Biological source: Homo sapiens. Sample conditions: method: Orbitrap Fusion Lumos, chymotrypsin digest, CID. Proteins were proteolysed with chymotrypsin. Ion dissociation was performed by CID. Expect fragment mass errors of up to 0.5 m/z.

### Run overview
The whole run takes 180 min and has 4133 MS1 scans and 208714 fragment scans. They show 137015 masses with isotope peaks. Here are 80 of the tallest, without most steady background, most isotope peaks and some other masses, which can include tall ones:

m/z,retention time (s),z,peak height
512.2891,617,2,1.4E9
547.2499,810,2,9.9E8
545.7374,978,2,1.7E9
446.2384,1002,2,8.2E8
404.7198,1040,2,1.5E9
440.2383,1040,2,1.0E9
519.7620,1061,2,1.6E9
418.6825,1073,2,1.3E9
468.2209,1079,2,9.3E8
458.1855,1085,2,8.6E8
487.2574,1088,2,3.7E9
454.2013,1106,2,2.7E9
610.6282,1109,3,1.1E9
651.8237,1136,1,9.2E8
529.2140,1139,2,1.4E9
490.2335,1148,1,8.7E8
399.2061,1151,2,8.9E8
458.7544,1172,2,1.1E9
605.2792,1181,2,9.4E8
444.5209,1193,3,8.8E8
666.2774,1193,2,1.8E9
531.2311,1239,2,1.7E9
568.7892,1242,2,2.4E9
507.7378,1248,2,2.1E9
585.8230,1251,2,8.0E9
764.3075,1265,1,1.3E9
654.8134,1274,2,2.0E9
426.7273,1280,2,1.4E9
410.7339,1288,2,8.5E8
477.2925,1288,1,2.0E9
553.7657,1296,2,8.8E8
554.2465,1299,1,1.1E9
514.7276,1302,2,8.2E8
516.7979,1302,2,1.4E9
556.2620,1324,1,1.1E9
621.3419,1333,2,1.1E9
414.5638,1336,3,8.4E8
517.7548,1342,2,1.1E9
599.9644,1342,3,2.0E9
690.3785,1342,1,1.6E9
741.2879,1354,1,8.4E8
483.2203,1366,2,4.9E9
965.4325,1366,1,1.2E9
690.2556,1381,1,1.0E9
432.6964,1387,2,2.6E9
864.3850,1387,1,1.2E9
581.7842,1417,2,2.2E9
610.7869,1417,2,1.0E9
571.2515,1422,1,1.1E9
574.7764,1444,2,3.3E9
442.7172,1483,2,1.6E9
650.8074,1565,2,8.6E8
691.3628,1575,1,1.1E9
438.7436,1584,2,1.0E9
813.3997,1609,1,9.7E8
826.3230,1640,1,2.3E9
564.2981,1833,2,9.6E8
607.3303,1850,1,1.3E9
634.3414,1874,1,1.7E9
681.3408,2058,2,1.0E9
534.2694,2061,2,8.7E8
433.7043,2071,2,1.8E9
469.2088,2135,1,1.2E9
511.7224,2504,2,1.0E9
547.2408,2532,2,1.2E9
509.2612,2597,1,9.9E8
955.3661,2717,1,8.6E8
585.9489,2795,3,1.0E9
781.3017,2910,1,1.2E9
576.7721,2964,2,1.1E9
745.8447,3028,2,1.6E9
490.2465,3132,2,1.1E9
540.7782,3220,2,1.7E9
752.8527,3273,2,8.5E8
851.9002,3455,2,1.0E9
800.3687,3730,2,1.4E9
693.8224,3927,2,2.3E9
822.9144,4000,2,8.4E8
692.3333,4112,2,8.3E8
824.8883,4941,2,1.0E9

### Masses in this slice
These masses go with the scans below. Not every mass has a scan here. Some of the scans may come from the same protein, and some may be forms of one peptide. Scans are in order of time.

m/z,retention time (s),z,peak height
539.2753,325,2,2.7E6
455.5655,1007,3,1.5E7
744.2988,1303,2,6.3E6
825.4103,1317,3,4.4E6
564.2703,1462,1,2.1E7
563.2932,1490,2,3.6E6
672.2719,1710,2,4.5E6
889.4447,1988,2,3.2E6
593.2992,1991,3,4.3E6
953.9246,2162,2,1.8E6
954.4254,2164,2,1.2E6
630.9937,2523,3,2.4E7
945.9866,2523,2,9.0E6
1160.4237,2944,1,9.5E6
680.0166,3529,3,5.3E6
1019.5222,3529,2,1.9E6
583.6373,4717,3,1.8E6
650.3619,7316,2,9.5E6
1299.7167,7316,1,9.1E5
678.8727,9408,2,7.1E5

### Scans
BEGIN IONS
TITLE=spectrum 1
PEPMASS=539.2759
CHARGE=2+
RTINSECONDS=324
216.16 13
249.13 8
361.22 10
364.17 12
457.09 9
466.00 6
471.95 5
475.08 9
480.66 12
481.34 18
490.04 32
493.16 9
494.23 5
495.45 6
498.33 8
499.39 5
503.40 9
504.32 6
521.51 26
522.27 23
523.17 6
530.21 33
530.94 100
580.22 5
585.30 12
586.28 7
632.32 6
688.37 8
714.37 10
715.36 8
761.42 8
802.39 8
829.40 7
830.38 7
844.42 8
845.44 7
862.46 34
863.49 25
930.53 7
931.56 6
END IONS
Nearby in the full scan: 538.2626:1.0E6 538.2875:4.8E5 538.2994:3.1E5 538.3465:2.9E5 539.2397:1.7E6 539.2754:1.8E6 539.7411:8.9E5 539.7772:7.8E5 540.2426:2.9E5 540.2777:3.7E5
Proposed peptides:
- SKTEELNKE, probability 99%
Interpreted peaks: 216.16 b2 | 503.40 y4 | 530.21 parent-H2O++ | 632.32 y5 | 688.37 b6 | 761.42 y6 | 802.39 b7 | 844.42 y7-H2O | 862.46 y7 | 930.53 b8

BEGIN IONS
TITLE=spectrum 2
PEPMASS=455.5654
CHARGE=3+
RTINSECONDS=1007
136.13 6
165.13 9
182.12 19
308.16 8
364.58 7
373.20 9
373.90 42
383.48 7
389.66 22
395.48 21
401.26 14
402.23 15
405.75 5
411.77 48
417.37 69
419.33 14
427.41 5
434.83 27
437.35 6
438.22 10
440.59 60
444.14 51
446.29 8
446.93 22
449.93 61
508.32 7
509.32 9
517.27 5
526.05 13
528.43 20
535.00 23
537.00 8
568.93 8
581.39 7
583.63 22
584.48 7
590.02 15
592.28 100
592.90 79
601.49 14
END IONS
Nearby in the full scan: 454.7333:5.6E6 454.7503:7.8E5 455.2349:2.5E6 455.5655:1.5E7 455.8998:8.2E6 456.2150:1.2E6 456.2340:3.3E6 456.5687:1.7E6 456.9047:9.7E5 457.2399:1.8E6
Proposed peptides: no peptide assigned

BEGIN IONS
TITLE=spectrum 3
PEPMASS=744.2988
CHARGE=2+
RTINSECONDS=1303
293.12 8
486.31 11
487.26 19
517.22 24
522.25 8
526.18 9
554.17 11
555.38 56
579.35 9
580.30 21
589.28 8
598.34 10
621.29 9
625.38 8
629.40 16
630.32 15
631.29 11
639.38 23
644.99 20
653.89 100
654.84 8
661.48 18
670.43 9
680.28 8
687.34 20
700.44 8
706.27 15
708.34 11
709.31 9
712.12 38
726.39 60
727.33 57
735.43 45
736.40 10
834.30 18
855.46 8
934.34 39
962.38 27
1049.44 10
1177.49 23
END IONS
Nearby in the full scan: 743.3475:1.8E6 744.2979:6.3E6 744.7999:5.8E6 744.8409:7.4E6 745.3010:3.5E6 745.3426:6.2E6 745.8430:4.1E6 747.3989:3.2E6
Proposed peptides:
- RC[Carbamidomethyl]EMEQQSQEY, probability 99%
Interpreted peaks: 293.12 y2-H2O | 526.18 y4 | 589.28 b9++ | 653.89 b10++ | 706.27 b5 | 735.43 parent-H2O++ | 834.30 b6 | 962.38 b7 | 1049.44 b8 | 1177.49 b9

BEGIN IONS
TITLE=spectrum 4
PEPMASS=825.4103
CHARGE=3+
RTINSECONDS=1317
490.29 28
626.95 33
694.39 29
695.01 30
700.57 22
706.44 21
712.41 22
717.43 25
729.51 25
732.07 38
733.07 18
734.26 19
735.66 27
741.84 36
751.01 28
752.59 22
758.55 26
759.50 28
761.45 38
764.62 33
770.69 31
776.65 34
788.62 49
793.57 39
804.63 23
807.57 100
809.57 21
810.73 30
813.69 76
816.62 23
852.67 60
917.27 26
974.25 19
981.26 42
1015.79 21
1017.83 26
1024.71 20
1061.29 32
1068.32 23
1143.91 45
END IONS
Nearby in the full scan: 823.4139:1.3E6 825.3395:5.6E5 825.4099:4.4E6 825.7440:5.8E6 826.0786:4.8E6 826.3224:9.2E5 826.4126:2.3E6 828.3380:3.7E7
Proposed peptides:
- TSSSSSSSRQTRPILKEQSSSSF, probability 90%
Interpreted peaks: 626.95 b12++ | 732.07 b14++ | 770.69 b22+++ | 788.62 b15++ | 804.63 y14++ | 852.67 b16++ | 917.27 b17++ or y16-H2O++ | 981.26 b18++ | 1024.71 b19++ | 1068.32 b20++ | 1143.91 y21++

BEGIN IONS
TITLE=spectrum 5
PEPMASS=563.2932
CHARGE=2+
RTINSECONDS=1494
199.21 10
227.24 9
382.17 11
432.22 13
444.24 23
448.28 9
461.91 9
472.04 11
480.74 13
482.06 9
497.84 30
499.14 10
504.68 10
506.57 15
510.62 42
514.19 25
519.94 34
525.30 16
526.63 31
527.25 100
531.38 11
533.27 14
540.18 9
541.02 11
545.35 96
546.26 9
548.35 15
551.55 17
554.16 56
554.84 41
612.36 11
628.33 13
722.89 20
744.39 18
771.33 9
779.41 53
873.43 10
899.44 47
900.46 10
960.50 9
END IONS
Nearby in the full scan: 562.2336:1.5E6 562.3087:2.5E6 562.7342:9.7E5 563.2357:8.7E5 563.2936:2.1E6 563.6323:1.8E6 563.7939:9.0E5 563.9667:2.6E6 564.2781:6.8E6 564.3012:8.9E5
Proposed peptides:
- ILKEQSSSSF, probability 99%
Interpreted peaks: 199.21 a2 | 227.24 b2 | 514.19 y5 | 554.16 parent-H2O++ | 612.36 b5 | 771.33 y7 | 873.43 b8 | 899.44 y8 | 900.46 y8 M+1 | 960.50 b9

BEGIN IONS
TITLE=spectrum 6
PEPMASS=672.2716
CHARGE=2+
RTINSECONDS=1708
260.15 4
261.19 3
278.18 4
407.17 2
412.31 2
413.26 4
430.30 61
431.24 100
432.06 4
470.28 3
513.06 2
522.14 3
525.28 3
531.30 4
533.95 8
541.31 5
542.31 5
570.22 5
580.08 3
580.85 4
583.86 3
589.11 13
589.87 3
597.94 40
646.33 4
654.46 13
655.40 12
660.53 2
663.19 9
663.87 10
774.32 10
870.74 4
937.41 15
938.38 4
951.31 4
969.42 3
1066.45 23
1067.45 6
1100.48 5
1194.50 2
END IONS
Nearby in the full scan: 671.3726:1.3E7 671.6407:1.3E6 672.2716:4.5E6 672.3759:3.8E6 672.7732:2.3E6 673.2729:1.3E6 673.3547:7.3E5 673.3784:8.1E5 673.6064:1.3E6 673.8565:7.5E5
Proposed peptides:
- NEMRDQYEQM, probability 99%
Interpreted peaks: 260.15 y2-H2O | 278.18 y2 | 407.17 y3 | 531.30 b4 | 533.95 b8++ | 570.22 y4 | 597.94 b9++ | 646.33 b5 | 663.19 parent-H2O++ | 774.32 b6 | 937.41 b7 | 938.38 b7 M+1 | 969.42 y7 | 1066.45 b8 | 1067.45 b8 M+1 | 1100.48 y8 | 1194.50 b9

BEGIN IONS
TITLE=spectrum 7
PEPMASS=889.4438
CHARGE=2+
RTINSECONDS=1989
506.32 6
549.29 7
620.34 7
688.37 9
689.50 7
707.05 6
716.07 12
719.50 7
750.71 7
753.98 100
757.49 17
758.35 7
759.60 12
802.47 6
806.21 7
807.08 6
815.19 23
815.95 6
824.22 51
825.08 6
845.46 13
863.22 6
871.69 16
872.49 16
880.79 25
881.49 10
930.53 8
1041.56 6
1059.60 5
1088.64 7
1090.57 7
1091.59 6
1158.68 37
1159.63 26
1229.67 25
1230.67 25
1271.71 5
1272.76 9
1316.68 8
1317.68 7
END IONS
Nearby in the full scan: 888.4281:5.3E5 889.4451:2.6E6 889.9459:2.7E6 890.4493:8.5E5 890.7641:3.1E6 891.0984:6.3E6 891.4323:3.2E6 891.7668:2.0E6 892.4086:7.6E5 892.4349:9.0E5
Against scan 1, the neutral mass is about 700.34 Da heavier. The peaks in common include scan 1's b6, b7 and b8.
Proposed peptides:
- SKTEELNKEVASNSEL, probability 99%
Interpreted peaks: 549.29 y5 | 620.34 y6 | 688.37 b6 | 716.07 b13++ | 719.50 y7 | 759.60 b14++ | 802.47 b7 | 824.22 b15++ | 880.79 parent-H2O++ | 930.53 b8 | 1041.56 b9-H2O | 1059.60 b9 | 1090.57 y10 | 1091.59 y10 M+1 | 1158.68 b10 | 1159.63 b10 M+1 | 1229.67 b11 | 1316.68 b12 | 1317.68 b12 M+1

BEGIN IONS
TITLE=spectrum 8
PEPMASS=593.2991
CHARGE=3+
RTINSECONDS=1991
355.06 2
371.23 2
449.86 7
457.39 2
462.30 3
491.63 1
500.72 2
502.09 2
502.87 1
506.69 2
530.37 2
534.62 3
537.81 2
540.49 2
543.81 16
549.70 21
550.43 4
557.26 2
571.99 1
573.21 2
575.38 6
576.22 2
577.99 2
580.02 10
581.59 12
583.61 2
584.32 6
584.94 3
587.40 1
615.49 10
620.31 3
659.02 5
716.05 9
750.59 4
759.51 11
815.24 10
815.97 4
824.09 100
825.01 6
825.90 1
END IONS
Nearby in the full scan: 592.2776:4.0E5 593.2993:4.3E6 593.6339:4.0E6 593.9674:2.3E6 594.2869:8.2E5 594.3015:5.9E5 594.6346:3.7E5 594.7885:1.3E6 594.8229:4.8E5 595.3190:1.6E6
The same neutral mass as scan 7, in a different charge state and at about the same time. Recurring here: that scan's b13++, b14++, b15++ and y6.
Proposed peptides:
- SKTEELNKEVASNSEL, probability 99%
Interpreted peaks: 462.30 y4 | 575.38 b5 | 576.22 b5 M+1 | 580.02 b10++ | 615.49 b11++ | 620.31 y6 | 659.02 b12++ | 716.05 b13++ | 759.51 b14++ | 815.24 b15-H2O++ | 824.09 b15++

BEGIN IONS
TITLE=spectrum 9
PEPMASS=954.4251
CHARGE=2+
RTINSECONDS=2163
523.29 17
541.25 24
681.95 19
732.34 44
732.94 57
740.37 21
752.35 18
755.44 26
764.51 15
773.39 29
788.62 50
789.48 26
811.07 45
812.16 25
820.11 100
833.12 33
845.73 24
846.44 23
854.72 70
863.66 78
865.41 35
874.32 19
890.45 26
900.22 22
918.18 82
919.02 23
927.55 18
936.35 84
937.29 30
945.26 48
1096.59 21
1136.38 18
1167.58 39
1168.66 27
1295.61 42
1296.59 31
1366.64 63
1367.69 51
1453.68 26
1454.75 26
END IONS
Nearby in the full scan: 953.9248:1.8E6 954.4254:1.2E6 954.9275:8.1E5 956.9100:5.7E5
Proposed peptides:
- LEGEDAHLSSQQASGQSY with an M+1 precursor, probability 99%
Interpreted peaks: 523.29 y5-H2O | 541.25 y5 | 740.37 y7 | 752.35 b7 | 820.11 b16++ | 833.12 y16++ | 863.66 b17++ | 865.41 b8 | 945.26 parent-H2O++ | 1167.58 b11 | 1168.66 b11 M+1 | 1295.61 b12 | 1296.59 b12 M+1 | 1366.64 b13 | 1367.69 b13 M+1 | 1453.68 b14 | 1454.75 b14 M+1

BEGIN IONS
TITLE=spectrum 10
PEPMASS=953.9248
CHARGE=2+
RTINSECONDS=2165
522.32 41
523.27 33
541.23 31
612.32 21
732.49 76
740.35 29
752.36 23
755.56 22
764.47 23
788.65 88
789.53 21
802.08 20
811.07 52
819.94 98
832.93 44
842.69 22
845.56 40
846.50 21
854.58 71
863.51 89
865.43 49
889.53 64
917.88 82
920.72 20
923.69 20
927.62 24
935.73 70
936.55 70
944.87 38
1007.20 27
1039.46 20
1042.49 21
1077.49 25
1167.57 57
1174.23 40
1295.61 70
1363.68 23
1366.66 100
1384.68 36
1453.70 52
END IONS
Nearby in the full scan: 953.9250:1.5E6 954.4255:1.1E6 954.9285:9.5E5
Proposed peptides:
- LEGEDAHLSSQQASGQSY, probability 99%
Interpreted peaks: 541.23 y5 | 612.32 y6 | 740.35 y7 | 752.36 b7 | 819.94 b16++ | 832.93 y16++ | 863.51 b17++ | 865.43 b8 | 944.87 parent-H2O++ | 1039.46 b10 | 1042.49 y10 | 1167.57 b11 | 1295.61 b12 | 1363.68 y13 | 1366.66 b13 | 1453.70 b14

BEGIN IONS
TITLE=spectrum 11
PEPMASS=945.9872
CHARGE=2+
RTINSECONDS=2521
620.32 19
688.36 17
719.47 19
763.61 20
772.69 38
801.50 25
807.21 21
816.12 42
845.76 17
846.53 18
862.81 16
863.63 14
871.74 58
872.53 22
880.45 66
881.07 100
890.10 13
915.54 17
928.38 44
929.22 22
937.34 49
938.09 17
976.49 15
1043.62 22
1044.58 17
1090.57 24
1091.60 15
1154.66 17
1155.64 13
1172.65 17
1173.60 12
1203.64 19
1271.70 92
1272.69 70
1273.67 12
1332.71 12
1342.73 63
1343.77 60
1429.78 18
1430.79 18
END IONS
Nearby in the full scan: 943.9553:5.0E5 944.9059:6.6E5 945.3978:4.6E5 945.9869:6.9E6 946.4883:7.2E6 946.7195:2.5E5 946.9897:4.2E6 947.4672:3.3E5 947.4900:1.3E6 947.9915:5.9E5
Relative to scan 8, the neutral mass is about 113.08 Da heavier. The peaks in common include that scan's y6. Shifted by that mass, divided by the ion's charge: scan 8's b5 to 688.36 (b6 here), b13++ to 772.69 (b14++ here), b14++ to 816.12 (b15++ here).
Proposed peptides:
- LSKTEELNKEVASNSEL, probability 99%
Interpreted peaks: 620.32 y6 | 688.36 b6 | 719.47 y7 | 772.69 b14++ | 801.50 b7 | 816.12 b15++ | 880.45 b16++ or y16-H2O++ | 915.54 b8 | 937.34 parent-H2O++ | 976.49 y9 | 1043.62 b9 | 1044.58 b9 M+1 | 1090.57 y10 | 1091.60 y10 M+1 | 1154.66 b10-H2O | 1172.65 b10 | 1173.60 b10 M+1 | 1203.64 y11 | 1271.70 b11 | 1272.69 b11 M+1 | 1332.71 y12 | 1342.73 b12 | 1343.77 b12 M+1 | 1429.78 b13 | 1430.79 b13 M+1

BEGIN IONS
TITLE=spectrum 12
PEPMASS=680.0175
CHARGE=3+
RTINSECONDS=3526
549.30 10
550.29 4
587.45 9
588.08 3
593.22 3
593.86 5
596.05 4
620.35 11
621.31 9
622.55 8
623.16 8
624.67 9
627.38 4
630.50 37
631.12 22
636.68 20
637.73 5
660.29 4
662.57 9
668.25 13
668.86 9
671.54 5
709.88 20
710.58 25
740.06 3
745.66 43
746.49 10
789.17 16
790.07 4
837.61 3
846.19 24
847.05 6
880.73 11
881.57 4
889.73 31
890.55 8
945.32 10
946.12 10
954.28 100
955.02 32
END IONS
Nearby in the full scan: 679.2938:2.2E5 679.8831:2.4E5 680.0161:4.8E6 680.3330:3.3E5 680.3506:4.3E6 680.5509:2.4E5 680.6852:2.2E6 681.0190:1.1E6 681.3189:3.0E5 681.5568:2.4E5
Against scan 8, the neutral mass is about 260.16 Da heavier. Shared peaks include that scan's y6. Shifted by that mass, divided by the ion's charge: that scan's b10++ to 709.88 (b12++ here), b11++ to 745.66 (b13++ here), b12++ to 789.17 (b14++ here), b15++ to 954.28 (b17++ here).
Proposed peptides:
- FLSKTEELNKEVASNSEL, probability 99%
Interpreted peaks: 549.30 y5 | 550.29 y5 M+1 | 596.05 b10++ | 620.35 y6 | 660.29 b11++ | 709.88 b12++ | 745.66 b13++ | 789.17 b14++ | 846.19 y15++ or b15++ | 889.73 y16++ or b16++ | 954.28 b17++

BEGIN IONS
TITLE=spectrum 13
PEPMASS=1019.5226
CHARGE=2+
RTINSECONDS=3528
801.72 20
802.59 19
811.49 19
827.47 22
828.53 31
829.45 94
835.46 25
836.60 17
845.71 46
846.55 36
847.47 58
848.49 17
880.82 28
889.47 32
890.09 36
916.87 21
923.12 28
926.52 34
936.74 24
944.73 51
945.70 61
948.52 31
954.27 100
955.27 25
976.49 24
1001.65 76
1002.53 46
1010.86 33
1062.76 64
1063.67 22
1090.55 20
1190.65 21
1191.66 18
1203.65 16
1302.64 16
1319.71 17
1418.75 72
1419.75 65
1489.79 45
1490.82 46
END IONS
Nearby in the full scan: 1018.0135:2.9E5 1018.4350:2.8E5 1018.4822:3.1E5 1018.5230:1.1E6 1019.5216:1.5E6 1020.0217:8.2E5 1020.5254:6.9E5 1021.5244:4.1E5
Against scan 11, the neutral mass is about 147.07 Da heavier. Recurring here: scan 11's y9, y10 and y11. Moved by the same mass: that scan's b6 to 835.46 (b7 here), b7 to 948.52 (b8 here), b9 to 1190.65 (b10 here), b10 to 1319.71 (b11 here), b11 to 1418.75 (b12 here).
Proposed peptides:
- FLSKTEELNKEVASNSEL, probability 99%
Interpreted peaks: 835.46 b7 | 836.60 b7 M+1 | 889.47 y16++ or b16++ | 948.52 b8 | 976.49 y9 | 1010.86 parent-H2O++ | 1090.55 y10 | 1190.65 b10 | 1191.66 b10 M+1 | 1203.65 y11 | 1302.64 b11-NH3 | 1319.71 b11 | 1418.75 b12 | 1419.75 b12 M+1 | 1489.79 b13 | 1490.82 b13 M+1

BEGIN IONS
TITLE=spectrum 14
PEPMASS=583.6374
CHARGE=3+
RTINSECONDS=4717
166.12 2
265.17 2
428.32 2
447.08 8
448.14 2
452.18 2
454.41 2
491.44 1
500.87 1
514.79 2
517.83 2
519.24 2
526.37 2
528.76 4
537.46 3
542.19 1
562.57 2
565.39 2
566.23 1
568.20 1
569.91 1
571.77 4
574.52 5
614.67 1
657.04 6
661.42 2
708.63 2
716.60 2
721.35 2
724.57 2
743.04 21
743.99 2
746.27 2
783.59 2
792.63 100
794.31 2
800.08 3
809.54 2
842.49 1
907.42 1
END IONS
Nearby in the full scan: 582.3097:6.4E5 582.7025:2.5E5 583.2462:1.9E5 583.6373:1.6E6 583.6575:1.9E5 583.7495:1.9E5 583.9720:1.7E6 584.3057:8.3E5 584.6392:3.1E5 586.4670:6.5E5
Proposed peptides:
- KLSVPTSEWQRGDVF, probability 99%
Interpreted peaks: 265.17 y2 | 514.79 b9++ | 519.24 y8++ | 528.76 b14+++ | 657.04 b11++ | 743.04 b13++ | 792.63 b14++

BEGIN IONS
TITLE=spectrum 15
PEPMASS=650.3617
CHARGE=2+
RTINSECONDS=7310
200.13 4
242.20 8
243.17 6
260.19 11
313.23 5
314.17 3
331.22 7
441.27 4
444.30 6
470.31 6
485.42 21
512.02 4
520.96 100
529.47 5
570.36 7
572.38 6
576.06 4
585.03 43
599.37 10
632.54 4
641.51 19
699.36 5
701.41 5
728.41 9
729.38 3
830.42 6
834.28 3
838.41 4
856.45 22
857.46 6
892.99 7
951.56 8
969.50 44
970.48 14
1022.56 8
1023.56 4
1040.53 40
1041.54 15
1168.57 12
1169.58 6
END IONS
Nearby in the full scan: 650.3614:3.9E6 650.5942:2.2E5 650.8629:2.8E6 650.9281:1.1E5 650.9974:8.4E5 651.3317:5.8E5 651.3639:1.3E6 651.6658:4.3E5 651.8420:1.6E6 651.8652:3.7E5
Proposed peptides:
- LIGSVEEQLAQL, probability 99%
Interpreted peaks: 242.20 y2-H2O | 260.19 y2 | 313.23 y3-H2O | 331.22 y3 | 444.30 y4 | 470.31 b5 | 572.38 y5 | 599.37 b6 | 641.51 parent-H2O++ | 701.41 y6 | 728.41 b7 | 729.38 b7 M+1 | 830.42 y7 | 838.41 b8-H2O | 856.45 b8 | 857.46 b8 M+1 | 951.56 b9-H2O | 969.50 b9 | 970.48 b9 M+1 | 1022.56 b10-H2O | 1040.53 b10 | 1041.54 b10 M+1 | 1168.57 b11

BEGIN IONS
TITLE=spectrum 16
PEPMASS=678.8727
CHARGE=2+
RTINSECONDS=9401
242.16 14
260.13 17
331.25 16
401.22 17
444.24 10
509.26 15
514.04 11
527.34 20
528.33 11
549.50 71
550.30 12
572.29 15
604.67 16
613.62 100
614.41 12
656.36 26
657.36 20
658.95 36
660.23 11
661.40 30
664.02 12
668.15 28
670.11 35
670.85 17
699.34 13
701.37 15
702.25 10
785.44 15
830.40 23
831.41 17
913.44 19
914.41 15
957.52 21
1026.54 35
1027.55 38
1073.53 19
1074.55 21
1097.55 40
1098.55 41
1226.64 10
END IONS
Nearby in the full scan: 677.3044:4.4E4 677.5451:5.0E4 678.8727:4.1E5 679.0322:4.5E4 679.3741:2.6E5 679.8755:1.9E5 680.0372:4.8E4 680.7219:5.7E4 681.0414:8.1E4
Compared with scan 15, this peptide measures about 57.02 Da heavier. The peaks in common include scan 15's y2, y3, y4, y5, y6 and y7. Shifted by that mass: scan 15's b5 to 527.34 (b6 here), b6 to 656.36 (b7 here), b7 to 785.44 (b8 here), b8 to 913.44 (b9 here), b9 to 1026.54 (b10 here).
Proposed peptides:
- GLIGSVEEQLAQL, probability 99%
Interpreted peaks: 242.16 y2-H2O | 260.13 y2 | 331.25 y3 | 444.24 y4 | 509.26 b6-H2O | 527.34 b6 | 572.29 y5 | 656.36 b7 | 670.11 parent-H2O++ | 701.37 y6 | 785.44 b8 | 830.40 y7 | 913.44 b9 | 1026.54 b10 | 1073.53 y10 | 1097.55 b11

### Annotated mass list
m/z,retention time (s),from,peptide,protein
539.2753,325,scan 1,SKTEELNKE,"KRT16 (or a close relative), a contaminant"
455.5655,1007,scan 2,not assigned,-
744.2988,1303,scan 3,RC[Carbamidomethyl]EMEQQSQEY,"KRT16 (or a close relative), a contaminant"
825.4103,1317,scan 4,TSSSSSSSRQTRPILKEQSSSSF,"KRT16 (or a close relative), a contaminant"
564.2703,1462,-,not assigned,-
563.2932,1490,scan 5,ILKEQSSSSF,"KRT16 (or a close relative), a contaminant"
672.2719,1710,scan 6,NEMRDQYEQM,"KRT16 (or a close relative), a contaminant"
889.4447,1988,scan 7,SKTEELNKEVASNSEL,"KRT16 (or a close relative), a contaminant"
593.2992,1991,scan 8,SKTEELNKEVASNSEL,"KRT16 (or a close relative), a contaminant"
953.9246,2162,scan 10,LEGEDAHLSSQQASGQSY,"KRT16 (or a close relative), a contaminant"
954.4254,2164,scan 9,LEGEDAHLSSQQASGQSY with an M+1 precursor,"KRT16 (or a close relative), a contaminant"
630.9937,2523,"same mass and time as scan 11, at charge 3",LSKTEELNKEVASNSEL,"KRT16 (or a close relative), a contaminant"
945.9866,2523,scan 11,LSKTEELNKEVASNSEL,"KRT16 (or a close relative), a contaminant"
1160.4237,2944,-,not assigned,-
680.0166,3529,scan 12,FLSKTEELNKEVASNSEL,"KRT16 (or a close relative), a contaminant"
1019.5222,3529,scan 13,FLSKTEELNKEVASNSEL,"KRT16 (or a close relative), a contaminant"
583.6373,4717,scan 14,KLSVPTSEWQRGDVF,-
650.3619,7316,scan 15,LIGSVEEQLAQL,"KRT16 (or a close relative), a contaminant"
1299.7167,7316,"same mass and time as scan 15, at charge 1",LIGSVEEQLAQL,"KRT16 (or a close relative), a contaminant"
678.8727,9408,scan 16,GLIGSVEEQLAQL,"KRT16 (or a close relative), a contaminant"

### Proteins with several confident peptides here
- Scans 1, 3, 4, 5, 6, 7, 8, 9, 10, 11, 12, 13, 15 and 16: 11 peptides of Keratin, type I cytoskeletal 16 (KRT16, P08779), a common contaminant. These scans cover residues 287-296, 308-325, 377-400, 421-438 and 445-467 of its 473 residues. 3 of the peptides could also come from a close relative.